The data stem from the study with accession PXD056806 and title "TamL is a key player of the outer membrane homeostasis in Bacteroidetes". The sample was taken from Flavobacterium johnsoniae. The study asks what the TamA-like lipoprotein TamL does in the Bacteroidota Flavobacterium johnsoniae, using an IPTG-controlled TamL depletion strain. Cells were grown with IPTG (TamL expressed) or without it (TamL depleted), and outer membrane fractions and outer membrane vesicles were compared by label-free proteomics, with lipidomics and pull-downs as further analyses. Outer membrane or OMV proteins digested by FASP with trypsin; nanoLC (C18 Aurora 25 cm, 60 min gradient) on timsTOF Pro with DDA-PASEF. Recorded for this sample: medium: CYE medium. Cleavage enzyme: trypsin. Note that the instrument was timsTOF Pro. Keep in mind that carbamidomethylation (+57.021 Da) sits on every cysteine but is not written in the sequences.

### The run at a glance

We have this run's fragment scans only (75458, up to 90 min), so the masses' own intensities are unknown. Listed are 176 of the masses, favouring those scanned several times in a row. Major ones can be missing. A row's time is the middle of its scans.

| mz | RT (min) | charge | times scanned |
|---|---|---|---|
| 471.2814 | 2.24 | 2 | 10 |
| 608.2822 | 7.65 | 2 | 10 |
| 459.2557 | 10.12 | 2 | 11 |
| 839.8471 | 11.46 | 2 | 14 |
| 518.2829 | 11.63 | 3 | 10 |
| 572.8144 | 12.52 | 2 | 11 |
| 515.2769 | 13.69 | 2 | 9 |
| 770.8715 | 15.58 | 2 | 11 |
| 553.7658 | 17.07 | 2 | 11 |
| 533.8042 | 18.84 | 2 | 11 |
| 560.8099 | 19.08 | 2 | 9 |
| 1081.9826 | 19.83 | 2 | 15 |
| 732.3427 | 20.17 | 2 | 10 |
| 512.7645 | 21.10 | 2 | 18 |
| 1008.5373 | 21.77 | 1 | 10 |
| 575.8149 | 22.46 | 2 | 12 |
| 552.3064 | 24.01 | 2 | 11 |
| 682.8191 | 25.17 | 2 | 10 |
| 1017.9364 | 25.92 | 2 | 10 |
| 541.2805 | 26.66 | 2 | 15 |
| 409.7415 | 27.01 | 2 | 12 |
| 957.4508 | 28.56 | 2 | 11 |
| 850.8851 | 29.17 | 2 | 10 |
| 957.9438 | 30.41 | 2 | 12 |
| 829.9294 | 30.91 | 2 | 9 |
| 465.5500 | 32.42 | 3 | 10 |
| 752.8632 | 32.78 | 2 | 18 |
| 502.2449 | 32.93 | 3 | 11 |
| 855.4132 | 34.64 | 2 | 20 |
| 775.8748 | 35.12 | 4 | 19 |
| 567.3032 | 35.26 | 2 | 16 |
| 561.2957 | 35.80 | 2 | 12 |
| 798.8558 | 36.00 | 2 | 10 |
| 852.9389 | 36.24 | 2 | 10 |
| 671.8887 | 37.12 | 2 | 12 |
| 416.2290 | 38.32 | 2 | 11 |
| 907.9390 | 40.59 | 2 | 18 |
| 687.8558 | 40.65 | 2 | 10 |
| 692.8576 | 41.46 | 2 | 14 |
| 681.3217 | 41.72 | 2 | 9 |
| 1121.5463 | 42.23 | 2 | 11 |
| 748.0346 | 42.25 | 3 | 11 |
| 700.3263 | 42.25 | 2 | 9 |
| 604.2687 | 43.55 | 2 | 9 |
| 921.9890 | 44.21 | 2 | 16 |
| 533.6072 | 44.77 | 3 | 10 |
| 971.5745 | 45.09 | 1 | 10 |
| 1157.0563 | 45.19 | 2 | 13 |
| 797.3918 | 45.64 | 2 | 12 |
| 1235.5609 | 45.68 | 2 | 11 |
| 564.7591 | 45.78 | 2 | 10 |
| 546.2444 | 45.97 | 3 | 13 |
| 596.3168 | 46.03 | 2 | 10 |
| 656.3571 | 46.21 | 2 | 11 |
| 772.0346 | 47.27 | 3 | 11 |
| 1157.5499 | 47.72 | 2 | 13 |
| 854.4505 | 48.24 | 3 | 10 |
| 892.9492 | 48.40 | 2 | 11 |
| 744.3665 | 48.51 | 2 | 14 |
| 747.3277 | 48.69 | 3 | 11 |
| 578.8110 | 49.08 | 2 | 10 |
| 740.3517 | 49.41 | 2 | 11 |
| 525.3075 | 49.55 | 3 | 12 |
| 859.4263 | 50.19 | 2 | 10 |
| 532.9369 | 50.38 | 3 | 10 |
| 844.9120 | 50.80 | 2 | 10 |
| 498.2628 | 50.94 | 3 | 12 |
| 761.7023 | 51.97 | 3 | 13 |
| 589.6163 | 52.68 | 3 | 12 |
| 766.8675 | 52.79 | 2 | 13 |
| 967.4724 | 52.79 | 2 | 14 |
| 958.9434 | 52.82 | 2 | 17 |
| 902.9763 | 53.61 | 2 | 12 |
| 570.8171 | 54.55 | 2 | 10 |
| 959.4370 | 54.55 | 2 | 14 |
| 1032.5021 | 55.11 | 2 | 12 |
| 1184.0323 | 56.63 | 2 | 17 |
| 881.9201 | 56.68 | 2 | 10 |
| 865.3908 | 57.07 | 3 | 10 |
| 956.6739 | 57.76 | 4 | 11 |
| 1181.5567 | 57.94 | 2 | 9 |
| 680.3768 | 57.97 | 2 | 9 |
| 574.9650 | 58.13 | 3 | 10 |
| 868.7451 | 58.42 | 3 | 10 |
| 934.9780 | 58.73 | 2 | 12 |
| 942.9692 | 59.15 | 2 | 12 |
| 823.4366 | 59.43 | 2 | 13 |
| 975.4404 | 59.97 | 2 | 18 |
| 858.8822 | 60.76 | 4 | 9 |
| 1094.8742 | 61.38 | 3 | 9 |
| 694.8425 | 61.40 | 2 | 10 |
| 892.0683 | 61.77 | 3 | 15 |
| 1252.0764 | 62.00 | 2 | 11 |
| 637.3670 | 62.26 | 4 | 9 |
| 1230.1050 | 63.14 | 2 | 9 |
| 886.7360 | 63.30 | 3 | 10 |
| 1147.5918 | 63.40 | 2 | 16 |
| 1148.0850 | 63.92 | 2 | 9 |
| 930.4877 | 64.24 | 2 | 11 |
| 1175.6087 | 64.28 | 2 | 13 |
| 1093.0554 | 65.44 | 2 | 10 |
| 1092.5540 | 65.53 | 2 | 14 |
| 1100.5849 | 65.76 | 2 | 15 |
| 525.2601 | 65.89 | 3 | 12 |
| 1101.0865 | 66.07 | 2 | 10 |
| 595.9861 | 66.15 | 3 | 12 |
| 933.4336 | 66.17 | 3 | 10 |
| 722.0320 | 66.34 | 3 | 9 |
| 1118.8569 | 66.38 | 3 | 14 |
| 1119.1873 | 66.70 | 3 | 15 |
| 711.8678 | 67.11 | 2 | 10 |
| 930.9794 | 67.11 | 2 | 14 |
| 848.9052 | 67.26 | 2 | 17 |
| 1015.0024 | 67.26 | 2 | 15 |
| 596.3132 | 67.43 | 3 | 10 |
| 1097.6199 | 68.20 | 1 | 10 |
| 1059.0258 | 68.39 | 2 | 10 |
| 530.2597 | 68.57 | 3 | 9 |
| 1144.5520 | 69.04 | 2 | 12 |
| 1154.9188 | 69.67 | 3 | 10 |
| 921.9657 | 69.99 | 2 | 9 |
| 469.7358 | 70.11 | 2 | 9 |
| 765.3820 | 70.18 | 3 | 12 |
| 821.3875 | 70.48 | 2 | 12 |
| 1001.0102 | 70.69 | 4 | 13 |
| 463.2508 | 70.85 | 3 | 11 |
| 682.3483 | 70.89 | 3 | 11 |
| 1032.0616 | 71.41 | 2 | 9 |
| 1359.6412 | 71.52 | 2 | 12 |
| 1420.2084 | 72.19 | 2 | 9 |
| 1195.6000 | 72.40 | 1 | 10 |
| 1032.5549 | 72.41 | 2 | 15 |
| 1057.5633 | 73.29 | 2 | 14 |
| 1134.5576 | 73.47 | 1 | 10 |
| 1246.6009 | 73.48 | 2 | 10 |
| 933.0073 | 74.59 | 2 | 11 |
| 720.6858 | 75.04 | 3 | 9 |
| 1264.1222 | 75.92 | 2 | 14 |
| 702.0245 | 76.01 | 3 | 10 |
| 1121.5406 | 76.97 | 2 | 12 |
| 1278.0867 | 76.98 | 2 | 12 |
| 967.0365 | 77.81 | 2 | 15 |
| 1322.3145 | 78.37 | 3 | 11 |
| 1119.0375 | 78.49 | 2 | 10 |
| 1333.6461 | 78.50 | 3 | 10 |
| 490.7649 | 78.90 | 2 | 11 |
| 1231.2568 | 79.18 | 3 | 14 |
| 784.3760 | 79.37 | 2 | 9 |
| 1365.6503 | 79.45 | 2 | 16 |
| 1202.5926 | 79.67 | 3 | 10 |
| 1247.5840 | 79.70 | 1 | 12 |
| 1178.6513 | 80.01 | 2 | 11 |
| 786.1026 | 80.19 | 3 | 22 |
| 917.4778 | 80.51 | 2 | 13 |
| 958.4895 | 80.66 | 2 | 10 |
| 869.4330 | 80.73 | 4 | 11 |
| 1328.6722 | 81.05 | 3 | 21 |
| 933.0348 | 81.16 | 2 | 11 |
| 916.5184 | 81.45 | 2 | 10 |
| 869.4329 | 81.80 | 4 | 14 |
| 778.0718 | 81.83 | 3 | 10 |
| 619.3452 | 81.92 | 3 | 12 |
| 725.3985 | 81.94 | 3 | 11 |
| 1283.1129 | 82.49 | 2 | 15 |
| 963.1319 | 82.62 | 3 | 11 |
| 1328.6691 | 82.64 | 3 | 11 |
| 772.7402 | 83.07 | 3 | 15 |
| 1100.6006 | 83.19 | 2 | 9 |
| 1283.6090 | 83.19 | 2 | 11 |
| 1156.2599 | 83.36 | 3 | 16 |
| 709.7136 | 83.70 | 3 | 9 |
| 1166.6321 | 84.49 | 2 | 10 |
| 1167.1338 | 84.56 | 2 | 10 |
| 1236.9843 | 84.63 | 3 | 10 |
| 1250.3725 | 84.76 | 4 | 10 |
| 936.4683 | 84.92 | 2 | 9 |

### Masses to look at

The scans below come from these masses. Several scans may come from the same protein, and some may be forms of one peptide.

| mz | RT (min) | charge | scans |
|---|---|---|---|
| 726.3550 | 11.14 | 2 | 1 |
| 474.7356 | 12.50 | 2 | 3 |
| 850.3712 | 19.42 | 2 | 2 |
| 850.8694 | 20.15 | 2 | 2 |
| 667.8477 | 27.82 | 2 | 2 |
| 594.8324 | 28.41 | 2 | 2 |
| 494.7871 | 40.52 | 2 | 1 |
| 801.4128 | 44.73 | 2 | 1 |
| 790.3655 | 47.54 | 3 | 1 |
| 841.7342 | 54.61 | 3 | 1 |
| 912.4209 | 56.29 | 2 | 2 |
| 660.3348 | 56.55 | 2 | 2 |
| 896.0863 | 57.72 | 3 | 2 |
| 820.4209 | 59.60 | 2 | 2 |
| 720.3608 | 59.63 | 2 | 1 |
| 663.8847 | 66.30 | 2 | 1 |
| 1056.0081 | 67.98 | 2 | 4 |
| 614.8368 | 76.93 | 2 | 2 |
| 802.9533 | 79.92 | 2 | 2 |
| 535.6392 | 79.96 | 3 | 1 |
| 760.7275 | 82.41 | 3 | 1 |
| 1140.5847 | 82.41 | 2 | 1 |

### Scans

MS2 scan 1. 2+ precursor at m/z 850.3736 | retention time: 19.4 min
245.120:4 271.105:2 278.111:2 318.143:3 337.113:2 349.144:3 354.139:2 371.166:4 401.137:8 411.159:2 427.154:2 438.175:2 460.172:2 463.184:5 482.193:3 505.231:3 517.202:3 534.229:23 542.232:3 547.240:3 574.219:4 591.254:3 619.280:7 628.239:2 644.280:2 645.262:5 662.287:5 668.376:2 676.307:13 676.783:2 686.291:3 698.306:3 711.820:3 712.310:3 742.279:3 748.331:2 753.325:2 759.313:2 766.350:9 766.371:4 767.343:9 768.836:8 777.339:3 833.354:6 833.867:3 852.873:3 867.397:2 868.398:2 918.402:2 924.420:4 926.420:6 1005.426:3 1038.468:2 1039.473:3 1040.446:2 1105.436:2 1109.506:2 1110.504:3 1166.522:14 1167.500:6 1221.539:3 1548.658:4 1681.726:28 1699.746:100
Top hit: YNANAGANGTFGGQDSR - secure, 99%
Assignments: 245.120: y2-NH3, 278.111: b2, 349.144: b3, 371.166: internal NANA, 505.231: y4, 517.202: b5-NH3, 534.229: b5, 574.219: b6-NH3, 591.254: b6, 619.280: y6, 644.280: b7-H2O, 645.262: b7-NH3, 662.287: b7, 676.307: y14²⁺, 711.820: y15²⁺, 748.331: y7-H2O, 759.313: b8-NH3, 766.350: y7, 768.836: y16²⁺, 833.354: b9, 867.397: y8, 868.398: y8 iso1, 924.420: y9, 1038.468: y10, 1109.506: y11, 1110.504: y11 iso1, 1166.522: y12, 1699.746: precursor

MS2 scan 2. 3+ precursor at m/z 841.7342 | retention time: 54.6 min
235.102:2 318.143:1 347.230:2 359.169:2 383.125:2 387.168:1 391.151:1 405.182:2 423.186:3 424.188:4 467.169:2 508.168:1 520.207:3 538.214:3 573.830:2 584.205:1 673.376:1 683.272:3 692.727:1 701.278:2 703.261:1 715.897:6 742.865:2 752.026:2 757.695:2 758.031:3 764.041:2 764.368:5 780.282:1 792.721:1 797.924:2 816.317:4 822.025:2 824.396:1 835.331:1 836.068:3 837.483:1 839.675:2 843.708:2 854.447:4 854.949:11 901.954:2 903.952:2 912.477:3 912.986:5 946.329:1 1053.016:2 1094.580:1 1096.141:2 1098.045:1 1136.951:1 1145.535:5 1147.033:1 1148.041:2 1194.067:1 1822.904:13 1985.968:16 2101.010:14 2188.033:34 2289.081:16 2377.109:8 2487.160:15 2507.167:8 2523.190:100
Top hit: FSTSDYDGGYSAQGLRPGGPYTVK - probable, 90%
Assignments: 318.143: b3-H2O, 347.230: y3, 405.182: b4-H2O, 423.186: b4, 520.207: b5-H2O, 538.214: b5, 683.272: b6-H2O, 701.278: b6, 715.897: y14²⁺, 816.317: b7, 836.068: precursor-NH3³⁺, 854.447: y17²⁺, 1822.904: y18, 1985.968: y19, 2101.010: y20, 2188.033: y21, 2289.081: y22, 2377.109: b23, 2523.190: precursor

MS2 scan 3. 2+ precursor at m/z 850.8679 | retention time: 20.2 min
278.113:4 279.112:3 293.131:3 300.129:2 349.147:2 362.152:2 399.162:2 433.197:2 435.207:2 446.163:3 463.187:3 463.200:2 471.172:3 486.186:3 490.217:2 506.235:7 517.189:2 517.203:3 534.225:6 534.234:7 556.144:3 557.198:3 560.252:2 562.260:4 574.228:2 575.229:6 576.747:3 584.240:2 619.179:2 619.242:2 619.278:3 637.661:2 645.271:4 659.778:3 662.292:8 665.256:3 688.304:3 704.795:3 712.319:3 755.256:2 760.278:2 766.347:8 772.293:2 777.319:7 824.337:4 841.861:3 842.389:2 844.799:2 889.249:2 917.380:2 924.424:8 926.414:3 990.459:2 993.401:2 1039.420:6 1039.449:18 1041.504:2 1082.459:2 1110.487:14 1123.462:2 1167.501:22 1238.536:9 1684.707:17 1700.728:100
Relative to scan 1, the neutral mass is about 0.99 Da heavier. Recurring here: scan 1's b2, b3, b5, b7, y6, y7 and y9. Shifted by that mass, divided by the ion's charge: that scan's y10 to 1039.449, y11 to 1110.487, y12 to 1167.501, y15²⁺ to 712.319.
Top hit: YNANAGAN[Deamidated]GTFGGQDSR - secure, 99%
Assignments: 278.113: b2, 300.129: internal NAN, 349.147: b3, 446.163: b4-NH3, 463.187: b4, 506.235: a5, 517.203: b5-NH3, 534.234: b5, 562.260: y5, 574.228: b6-NH3, 619.278: y6, 645.271: b7-NH3, 662.292: b7, 712.319: y15²⁺, 760.278: b8-NH3, 766.347: y7, 777.319: b8, 841.861: precursor-H2O²⁺, 917.380: b10-H2O, 924.424: y9, 1039.449: y10, 1082.459: b11, 1110.487: y11, 1167.501: y12, 1238.536: y13, 1700.728: precursor

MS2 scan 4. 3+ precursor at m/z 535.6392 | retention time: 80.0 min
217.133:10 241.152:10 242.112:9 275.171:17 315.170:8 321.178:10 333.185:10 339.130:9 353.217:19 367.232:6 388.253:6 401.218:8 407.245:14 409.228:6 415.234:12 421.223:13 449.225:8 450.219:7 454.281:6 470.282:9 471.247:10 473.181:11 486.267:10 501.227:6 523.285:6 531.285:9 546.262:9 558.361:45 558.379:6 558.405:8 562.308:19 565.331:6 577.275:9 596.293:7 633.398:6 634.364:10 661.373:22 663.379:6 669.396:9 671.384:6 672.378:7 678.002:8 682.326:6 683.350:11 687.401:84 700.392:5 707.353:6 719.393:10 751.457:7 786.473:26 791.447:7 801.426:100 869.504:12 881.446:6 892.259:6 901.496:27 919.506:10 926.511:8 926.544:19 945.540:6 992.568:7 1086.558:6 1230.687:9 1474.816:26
Top hit: LPFGFVGTVEGIIQK - secure, 99%
Assignments: 275.171: y2, 388.253: y3, 415.234: b4, 558.361: y5, 562.308: b5, 661.373: b6, 669.396: y6-H2O, 687.401: y6, 700.392: b7-H2O, 786.473: y7, 801.426: b8-H2O, 869.504: y8-H2O, 1086.558: b11-H2O, 1230.687: y12-NH3

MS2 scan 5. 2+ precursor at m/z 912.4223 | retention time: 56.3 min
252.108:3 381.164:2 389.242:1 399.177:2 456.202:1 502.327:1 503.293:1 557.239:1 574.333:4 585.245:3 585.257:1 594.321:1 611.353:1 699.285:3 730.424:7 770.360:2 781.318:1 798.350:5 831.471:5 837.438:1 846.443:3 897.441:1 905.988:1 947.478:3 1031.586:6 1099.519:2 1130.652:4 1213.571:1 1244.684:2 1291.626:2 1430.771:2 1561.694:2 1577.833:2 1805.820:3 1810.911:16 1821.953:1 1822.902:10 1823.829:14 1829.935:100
Top hit: MLQCNTEGCDLILEK - probable, 90%
Assignments: 389.242: y3, 502.327: y4, 947.478: y8, 1291.626: y11, 1561.694: y13-H2O

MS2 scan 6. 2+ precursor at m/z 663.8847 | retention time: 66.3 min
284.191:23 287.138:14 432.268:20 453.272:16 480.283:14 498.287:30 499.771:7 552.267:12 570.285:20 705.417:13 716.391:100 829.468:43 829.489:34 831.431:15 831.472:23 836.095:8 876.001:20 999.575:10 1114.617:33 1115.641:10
Top hit: VLDGLLPSTVNAK - probable, 90%
Assignments: 480.283: b5-H2O, 498.287: b5, 570.285: internal PSTVNA, 716.391: y7, 829.468: y8, 999.575: y10, 1114.617: y11

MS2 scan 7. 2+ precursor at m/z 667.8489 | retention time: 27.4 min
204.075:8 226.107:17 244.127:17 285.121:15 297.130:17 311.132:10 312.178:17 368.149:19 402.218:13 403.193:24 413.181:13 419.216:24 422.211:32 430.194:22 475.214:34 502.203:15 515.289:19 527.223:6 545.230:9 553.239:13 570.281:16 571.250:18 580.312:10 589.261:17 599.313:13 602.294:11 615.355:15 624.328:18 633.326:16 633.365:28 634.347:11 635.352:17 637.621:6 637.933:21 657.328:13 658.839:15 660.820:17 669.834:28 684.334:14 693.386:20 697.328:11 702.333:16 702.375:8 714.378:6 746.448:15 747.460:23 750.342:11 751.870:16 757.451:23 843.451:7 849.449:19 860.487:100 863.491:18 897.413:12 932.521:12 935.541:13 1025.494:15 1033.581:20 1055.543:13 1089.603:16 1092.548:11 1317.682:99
Top hit: none found

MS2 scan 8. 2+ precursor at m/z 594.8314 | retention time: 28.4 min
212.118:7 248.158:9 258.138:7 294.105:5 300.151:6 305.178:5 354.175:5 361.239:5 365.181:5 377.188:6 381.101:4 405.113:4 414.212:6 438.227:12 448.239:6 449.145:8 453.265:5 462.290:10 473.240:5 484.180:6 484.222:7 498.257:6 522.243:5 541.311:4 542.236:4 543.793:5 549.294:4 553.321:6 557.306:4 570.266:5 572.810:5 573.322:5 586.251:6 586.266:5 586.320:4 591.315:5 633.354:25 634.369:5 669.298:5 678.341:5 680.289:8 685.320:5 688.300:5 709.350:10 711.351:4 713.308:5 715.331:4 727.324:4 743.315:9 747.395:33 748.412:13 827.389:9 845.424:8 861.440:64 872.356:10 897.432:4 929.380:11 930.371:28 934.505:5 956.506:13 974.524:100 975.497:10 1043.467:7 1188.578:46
Top hit: TILNNGNTITK - secure, 99%
Assignments: 248.158: y2, 361.239: y3, 462.290: y4, 586.320: precursor-NH3²⁺, 633.354: y6, 709.350: b7-H2O, 747.395: y7, 861.440: y8, 956.506: y9-H2O, 974.524: y9

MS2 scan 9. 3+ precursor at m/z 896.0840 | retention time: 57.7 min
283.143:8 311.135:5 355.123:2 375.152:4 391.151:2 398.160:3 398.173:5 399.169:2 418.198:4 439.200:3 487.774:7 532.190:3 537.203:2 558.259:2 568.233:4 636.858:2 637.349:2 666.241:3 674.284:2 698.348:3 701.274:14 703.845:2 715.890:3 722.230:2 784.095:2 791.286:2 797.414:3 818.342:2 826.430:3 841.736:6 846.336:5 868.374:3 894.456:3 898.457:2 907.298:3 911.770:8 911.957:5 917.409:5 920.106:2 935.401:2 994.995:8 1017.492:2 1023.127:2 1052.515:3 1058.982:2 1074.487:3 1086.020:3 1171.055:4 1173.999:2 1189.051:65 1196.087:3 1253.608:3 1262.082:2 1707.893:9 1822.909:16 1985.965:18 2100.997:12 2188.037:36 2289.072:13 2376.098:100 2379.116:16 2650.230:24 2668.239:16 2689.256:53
Against scan 2, the neutral mass is about 163.05 Da heavier. Recurring here: that scan's y14²⁺, y18, y19, y20, y21 and y22. Shifted by that mass: scan 2's b5 to 701.274 (b6 here).
Top hit: YFSTSDYDGGYSAQGLRPGGPYTVK - secure, 99%
Assignments: 283.143: a2, 311.135: b2, 398.173: b3, 487.774: y9²⁺, 568.233: b5-H2O, 636.858: y12²⁺, 701.274: b6, 715.890: y14²⁺, 797.414: y15²⁺, 846.336: b7-H2O, 911.957: y18²⁺, 1086.020: y21-NH3²⁺, 1262.082: y24²⁺, 1707.893: y17, 1822.909: y18, 1985.965: y19, 2100.997: y20, 2188.037: y21, 2289.072: y22, 2376.098: y23

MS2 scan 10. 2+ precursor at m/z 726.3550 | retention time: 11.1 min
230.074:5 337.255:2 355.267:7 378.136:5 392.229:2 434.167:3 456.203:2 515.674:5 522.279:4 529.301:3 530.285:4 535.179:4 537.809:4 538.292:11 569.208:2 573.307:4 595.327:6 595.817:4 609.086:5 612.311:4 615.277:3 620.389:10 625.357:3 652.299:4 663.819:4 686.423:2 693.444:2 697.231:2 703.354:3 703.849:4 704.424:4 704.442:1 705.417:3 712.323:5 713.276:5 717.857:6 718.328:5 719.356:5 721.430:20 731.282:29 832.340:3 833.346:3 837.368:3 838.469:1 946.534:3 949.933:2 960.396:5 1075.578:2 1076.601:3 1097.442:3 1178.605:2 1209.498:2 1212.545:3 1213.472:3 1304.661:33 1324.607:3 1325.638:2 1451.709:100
Top hit: KLLHQTPQENDE - probable, 90%
Assignments: 337.255: b3-H2O, 355.267: b3, 456.203: internal TPQE, 529.301: b9-H2O²⁺, 538.292: b9²⁺, 595.327: b10²⁺, 620.389: b5, 713.276: y6-H2O, 717.857: precursor-NH3²⁺, 721.430: b6, 731.282: y6, 832.340: y7, 946.534: b8, 960.396: y8, 1075.578: b9, 1097.442: y9, 1304.661: b11, 1451.709: precursor

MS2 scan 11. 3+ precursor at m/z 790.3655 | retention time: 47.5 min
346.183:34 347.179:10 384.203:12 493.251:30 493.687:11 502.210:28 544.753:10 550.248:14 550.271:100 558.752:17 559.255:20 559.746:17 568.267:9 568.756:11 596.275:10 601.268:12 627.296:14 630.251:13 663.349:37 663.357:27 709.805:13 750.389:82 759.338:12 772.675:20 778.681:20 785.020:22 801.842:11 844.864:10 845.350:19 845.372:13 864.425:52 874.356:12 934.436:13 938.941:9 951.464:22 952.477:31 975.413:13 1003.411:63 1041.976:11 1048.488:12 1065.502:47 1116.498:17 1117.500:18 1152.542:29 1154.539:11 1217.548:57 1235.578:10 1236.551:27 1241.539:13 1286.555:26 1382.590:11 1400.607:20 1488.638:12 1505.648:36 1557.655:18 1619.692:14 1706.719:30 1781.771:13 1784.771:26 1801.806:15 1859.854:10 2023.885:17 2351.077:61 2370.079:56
Top hit: VFHNSSSDELTSNSNSLGFGNR - secure, 99%
Assignments: 346.183: y3, 384.203: b3, 493.251: y4, 493.687: b9-NH3²⁺, 502.210: b9²⁺, 550.271: y5, 558.752: b10²⁺, 559.255: b10²⁺ iso1, 568.267: y11-NH3²⁺, 627.296: y12²⁺, 663.357: y6, 709.805: b13²⁺, 750.389: y7, 759.338: b7, 801.842: b15-NH3²⁺, 844.864: b16-H2O²⁺, 845.350: b16-NH3²⁺, 845.372: b16-H2O²⁺ iso1, 864.425: y8, 874.356: b8, 934.436: y9-NH3, 951.464: y9, 975.413: a9, 1003.411: b9, 1048.488: y10-NH3, 1065.502: y10, 1116.498: b10, 1117.500: b10 iso1, 1152.542: y11, 1217.548: b11, 1235.578: y12-H2O, 1236.551: y12-NH3, 1286.555: b12-H2O, 1400.607: b13-H2O, 1488.638: b14-NH3, 1505.648: b14, 1619.692: b15, 1706.719: b16, 1801.806: b17-H2O, 2023.885: b19

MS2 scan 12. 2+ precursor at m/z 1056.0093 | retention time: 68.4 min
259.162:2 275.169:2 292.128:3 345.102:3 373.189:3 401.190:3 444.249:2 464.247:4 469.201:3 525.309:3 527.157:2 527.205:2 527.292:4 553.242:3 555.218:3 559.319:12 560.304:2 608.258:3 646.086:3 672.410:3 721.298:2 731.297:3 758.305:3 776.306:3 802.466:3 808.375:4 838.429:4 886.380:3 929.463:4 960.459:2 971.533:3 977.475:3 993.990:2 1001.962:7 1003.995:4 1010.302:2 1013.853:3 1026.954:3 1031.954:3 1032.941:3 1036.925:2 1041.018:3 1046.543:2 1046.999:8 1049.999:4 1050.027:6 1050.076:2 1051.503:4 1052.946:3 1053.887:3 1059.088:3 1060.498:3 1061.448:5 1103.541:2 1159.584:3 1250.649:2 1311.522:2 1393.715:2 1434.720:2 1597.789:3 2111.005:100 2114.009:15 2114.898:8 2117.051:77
Top hit: LGDNNGFGGEVSYQ[Deamidated]LGLNQK - uncertain, 40% or LGDNN[Deamidated]GFGGEVSYQLGLNQK - outside chance, 5% or anything else - uncertain, 55%
Assignments under the best match: 275.169: y2, 553.242: b6-H2O, 559.319: y5, 672.410: y6, 758.305: b8-NH3, 1046.999: precursor-H2O²⁺, 1393.715: y13, 1597.789: y15, 2111.005: precursor

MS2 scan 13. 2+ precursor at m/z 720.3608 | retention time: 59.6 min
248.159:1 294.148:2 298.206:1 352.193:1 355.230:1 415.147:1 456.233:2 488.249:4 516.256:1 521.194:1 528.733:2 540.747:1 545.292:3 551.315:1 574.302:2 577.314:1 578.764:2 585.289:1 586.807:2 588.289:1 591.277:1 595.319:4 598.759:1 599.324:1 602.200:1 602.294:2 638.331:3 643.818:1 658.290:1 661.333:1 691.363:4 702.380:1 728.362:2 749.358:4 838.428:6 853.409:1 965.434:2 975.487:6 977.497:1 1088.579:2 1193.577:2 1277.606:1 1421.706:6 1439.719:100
Top hit: YSTLHFTDNLTK - secure, 99%
Assignments: 248.159: y2, 488.249: y8²⁺, 574.302: a5, 586.807: y10-NH3²⁺, 595.319: y10²⁺, 602.294: b5, 691.363: y6, 749.358: b6, 838.428: y7, 965.434: b8, 975.487: y8, 1088.579: y9, 1439.719: precursor

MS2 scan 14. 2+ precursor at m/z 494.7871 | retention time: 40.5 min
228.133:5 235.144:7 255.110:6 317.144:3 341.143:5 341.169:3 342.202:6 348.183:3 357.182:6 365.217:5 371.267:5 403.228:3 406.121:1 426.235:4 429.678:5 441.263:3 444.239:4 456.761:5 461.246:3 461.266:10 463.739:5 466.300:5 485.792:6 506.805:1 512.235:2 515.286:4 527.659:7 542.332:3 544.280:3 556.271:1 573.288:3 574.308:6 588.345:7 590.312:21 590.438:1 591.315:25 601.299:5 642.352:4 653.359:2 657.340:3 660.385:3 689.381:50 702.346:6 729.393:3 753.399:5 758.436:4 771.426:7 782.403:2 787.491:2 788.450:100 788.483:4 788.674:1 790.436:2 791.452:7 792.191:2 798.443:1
Top hit: SIVVELNSK - secure, 99%
Assignments: 228.133: internal LN, 342.202: internal VEL, 348.183: y3, 444.239: y4-NH3, 461.266: y4, 573.288: y5-NH3, 590.312: y5, 689.381: y6, 771.426: y7-NH3, 788.450: y7

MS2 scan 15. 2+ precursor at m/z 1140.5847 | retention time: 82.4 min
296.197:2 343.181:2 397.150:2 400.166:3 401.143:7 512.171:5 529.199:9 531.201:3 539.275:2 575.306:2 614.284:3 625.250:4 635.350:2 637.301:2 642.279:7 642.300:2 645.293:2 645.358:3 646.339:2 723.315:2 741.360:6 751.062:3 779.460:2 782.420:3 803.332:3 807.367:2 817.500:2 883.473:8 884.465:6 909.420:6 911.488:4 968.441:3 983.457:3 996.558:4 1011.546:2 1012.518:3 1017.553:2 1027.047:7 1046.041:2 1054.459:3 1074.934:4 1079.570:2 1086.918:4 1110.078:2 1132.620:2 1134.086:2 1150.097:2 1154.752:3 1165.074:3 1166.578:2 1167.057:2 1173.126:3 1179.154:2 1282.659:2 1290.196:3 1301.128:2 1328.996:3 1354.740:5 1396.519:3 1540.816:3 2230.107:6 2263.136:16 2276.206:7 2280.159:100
Top hit: DNGNQIVNAGSLTLTFNNLFK - secure, 99%
Assignments: 401.143: b4, 512.171: b5-NH3, 529.199: b5, 625.250: b6-NH3, 635.350: y5, 642.279: b6, 741.360: b7, 782.420: y6, 883.473: y7, 909.420: b9-NH3, 983.457: b10, 996.558: y8, 1017.553: y19-NH3²⁺, 1079.570: y9-H2O, 1354.740: y12, 2280.159: precursor

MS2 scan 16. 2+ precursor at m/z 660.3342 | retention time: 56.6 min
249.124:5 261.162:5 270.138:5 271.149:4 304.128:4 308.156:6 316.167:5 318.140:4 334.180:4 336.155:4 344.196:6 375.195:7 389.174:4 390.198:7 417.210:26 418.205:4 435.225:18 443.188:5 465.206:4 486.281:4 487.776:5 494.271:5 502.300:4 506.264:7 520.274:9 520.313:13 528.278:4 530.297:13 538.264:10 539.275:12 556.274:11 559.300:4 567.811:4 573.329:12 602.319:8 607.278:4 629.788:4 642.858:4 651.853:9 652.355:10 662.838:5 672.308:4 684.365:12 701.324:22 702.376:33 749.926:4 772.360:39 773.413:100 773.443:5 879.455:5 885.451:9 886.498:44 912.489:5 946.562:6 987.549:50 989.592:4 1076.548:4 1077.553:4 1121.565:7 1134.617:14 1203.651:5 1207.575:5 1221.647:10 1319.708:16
Top hit: LSSFIAYYNNK - secure, 99%
Assignments: 375.195: y3, 417.210: b4-H2O, 435.225: b4, 530.297: b5-H2O, 538.264: y4, 701.324: y5, 772.360: y6, 885.451: y7
Probably co-isolated: VSFTIAENQIAK [z=2] - 702.376: y6, 773.413: y7, 886.498: y8, 987.549: y9, 1134.617: y10, 1221.647: y11

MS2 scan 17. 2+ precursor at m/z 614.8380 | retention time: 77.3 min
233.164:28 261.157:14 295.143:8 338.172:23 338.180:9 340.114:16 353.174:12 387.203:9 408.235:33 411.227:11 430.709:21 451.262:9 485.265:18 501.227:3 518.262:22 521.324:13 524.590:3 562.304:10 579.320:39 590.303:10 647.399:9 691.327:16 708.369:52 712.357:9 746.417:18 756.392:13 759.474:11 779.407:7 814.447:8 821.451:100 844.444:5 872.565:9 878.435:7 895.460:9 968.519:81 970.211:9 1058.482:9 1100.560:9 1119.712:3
Top hit: LFFIEQLYR - secure, 99%
Assignments: 233.164: a2, 261.157: b2, 295.143: internal FF, 338.180: y2, 408.235: b3, 411.227: y6²⁺, 451.262: y3, 562.304: y4-NH3, 579.320: y4, 691.327: y5-NH3, 708.369: y5, 821.451: y6, 968.519: y7

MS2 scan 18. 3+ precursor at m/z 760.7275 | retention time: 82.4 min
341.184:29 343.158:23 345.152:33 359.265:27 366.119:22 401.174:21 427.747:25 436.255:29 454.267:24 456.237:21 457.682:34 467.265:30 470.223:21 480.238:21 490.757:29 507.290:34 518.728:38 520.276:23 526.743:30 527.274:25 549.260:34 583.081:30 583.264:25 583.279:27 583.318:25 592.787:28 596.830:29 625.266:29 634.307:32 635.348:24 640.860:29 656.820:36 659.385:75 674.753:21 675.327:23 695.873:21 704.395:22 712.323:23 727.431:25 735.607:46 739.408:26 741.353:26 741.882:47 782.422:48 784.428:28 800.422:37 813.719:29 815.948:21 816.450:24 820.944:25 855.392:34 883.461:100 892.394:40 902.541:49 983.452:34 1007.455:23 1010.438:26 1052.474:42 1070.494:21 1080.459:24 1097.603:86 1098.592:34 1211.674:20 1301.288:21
Same neutral mass as scan 15, in a different charge state and at about the same time. The peaks in common include scan 15's b7, b10, y5, y6 and y7.
Top hit: DNGNQIVNAGSLTLTFNNLFK - probable, 90%
Assignments: 596.830: y10-H2O²⁺, 625.266: b6-NH3, 635.348: y5, 640.860: y11-NH3²⁺, 704.395: y13-H2O²⁺, 741.353: b7, 782.422: y6, 855.392: b8, 883.461: y7, 983.452: b10, 1052.474: b11-H2O, 1070.494: b11, 1097.603: y9

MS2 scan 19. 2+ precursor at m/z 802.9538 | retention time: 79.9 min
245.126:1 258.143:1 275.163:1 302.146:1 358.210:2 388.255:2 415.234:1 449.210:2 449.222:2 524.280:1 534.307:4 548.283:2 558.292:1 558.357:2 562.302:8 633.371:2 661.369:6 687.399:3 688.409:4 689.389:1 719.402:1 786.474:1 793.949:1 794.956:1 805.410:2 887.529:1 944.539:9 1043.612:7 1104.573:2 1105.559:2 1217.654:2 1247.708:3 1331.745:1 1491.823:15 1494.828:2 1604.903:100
Same neutral mass as scan 4, at another charge and at about the same time. Recurring here: that scan's b4, b5, b6, y3, y5, y6 and y7.
Top hit: LPFGFVGTVEGIIQK - secure, 99%
Assignments: 258.143: y2-NH3, 358.210: b3, 388.255: y3, 415.234: b4, 449.222: internal PFGF, 534.307: a5, 548.283: internal PFGFV, 558.357: y5, 562.302: b5, 661.369: b6, 687.399: y6, 786.474: y7, 793.949: precursor-H2O²⁺, 887.529: y8, 944.539: y9, 1043.612: y10, 1104.573: b11, 1217.654: b12, 1247.708: y12, 1491.823: y14, 1604.903: precursor

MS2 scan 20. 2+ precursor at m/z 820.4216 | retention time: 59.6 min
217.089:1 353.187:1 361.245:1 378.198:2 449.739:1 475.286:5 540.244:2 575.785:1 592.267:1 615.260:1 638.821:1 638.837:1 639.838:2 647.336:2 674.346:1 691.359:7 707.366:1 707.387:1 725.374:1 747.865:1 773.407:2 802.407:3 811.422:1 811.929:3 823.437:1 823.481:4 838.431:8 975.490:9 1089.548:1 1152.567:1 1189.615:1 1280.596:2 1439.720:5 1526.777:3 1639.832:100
Relative to scan 13, this peptide measures about 200.12 Da heavier. Recurring here: that scan's y6, y7 and y8. Moved by the same mass: scan 13's b5 to 802.407 (b7 here).
Top hit: LSYSTLHFTDNLTK - secure, 99%
Assignments: 361.245: y3, 475.286: y4, 638.837: y11²⁺, 647.336: b6-H2O, 674.346: y6-NH3, 691.359: y6, 802.407: b7, 811.422: precursor-H2O²⁺, 838.431: y7, 975.490: y8, 1189.615: y10, 1439.720: y12, 1526.777: y13, 1639.832: precursor

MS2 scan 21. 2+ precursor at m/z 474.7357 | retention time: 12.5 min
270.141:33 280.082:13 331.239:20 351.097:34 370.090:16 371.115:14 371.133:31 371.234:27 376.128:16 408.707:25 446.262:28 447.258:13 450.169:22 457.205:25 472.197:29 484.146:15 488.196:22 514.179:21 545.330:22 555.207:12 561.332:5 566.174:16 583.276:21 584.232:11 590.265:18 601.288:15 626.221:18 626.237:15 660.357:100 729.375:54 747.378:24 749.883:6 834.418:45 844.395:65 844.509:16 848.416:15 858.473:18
Top hit: NSSDVDAIK - secure, 99%
Assignments: 331.239: y3, 408.707: y8-H2O²⁺, 446.262: y4, 545.330: y5, 660.357: y6, 729.375: y7-H2O, 747.378: y7, 834.418: y8

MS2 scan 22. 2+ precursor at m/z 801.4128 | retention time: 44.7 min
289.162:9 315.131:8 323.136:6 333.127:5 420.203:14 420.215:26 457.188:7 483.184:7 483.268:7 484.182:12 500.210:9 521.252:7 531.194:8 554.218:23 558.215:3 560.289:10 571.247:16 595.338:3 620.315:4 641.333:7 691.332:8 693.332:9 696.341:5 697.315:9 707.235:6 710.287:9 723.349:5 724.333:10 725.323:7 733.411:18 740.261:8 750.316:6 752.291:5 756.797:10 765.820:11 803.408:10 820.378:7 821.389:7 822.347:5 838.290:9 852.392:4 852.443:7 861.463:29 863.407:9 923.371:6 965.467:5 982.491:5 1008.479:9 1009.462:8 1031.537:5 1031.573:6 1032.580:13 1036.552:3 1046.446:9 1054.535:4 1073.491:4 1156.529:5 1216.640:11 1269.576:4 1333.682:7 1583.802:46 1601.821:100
Top hit: QAADNAGIQIVTGDTK - secure, 99%
Assignments: 420.203: y4, 483.184: b5-NH3, 500.210: b5, 521.252: y5, 554.218: b6-NH3, 571.247: b6, 620.315: y6, 723.349: b8-H2O, 724.333: b8-NH3, 733.411: y7, 852.392: b9-NH3, 861.463: y8, 965.467: b10-NH3, 982.491: b10, 1031.573: y10, 1216.640: y12

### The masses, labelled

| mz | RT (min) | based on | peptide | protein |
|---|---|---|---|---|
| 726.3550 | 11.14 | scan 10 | KLLHQTPQENDE | Hypothetical lipoprotein (A5FMX5) |
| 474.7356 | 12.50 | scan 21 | NSSDVDAIK | Outer membrane protein beta-barrel domain-containing protein (A0A1M5ICY0) |
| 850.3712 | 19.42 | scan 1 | YNANAGANGTFGGQDSR | TonB-dependent transporter Oar-like beta-barrel domain-containing protein (A5FD66) |
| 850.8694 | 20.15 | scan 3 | YNANAGAN[Deamidated]GTFGGQDSR | TonB-dependent transporter Oar-like beta-barrel domain-containing protein (A5FD66) |
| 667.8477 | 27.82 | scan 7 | unlabelled | - |
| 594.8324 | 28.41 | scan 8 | TILNNGNTITK | T9SS type A sorting domain-containing protein (A5FF99) |
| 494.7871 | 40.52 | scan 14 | SIVVELNSK | TonB-dependent transporter Oar-like beta-barrel domain-containing protein (A5FD66) |
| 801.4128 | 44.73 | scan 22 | QAADNAGIQIVTGDTK | Hydrogenase expression/formation protein HypE (A5FD00) |
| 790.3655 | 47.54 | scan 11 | VFHNSSSDELTSNSNSLGFGNR | TonB-dependent transporter Oar-like beta-barrel domain-containing protein (A5FD66) |
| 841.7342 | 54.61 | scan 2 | FSTSDYDGGYSAQGLRPGGPYTVK | TonB-dependent transporter Oar-like beta-barrel domain-containing protein (A5FD66) |
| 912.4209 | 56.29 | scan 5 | MLQCNTEGCDLILEK | DUF2797 domain-containing protein (A0A1M6RII5) |
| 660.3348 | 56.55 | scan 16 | LSSFIAYYNNK | Hypothetical lipoprotein (A5FMX5) |
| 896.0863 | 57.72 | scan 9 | YFSTSDYDGGYSAQGLRPGGPYTVK | TonB-dependent transporter Oar-like beta-barrel domain-containing protein (A5FD66) |
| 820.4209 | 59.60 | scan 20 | LSYSTLHFTDNLTK | TonB-dependent transporter Oar-like beta-barrel domain-containing protein (A5FD66) |
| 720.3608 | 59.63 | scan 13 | YSTLHFTDNLTK | TonB-dependent transporter Oar-like beta-barrel domain-containing protein (A5FD66) |
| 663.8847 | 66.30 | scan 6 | VLDGLLPSTVNAK | Amidinotransferase (A0A1M5L6I0) |
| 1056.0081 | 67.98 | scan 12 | LGDNNGFGGEVSYQ[Deamidated]LGLNQK (only a guess) | Outer membrane protein beta-barrel domain-containing protein (A0A1M5ICY0), if the peptide is right |
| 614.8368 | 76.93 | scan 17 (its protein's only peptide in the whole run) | LFFIEQLYR | rlmH (rests on one peptide) |
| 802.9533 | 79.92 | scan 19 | LPFGFVGTVEGIIQK | TonB-dependent transporter Oar-like beta-barrel domain-containing protein (A5FD66) |
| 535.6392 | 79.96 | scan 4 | LPFGFVGTVEGIIQK | TonB-dependent transporter Oar-like beta-barrel domain-containing protein (A5FD66) |
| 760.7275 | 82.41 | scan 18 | DNGNQIVNAGSLTLTFNNLFK | Hypothetical lipoprotein (A5FMX5) |
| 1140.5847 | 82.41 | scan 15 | DNGNQIVNAGSLTLTFNNLFK | Hypothetical lipoprotein (A5FMX5) |

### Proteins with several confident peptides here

- Scans 1, 2, 3, 4, 9, 11, 13, 14, 19 and 20: 8 peptides of TonB-dependent transporter Oar-like beta-barrel domain-containing protein (Fjoh_3841, A5FD66). These scans cover residues 53-77, 158-174, 380-401, 423-431, 485-498 and 749-763 of its 1105 residues.
- Scans 10, 15, 16 and 18: 3 peptides of Hypothetical lipoprotein (Fjoh_0407, A5FMX5). These scans cover residues 93-103, 230-250 and 255-266 of its 266 residues.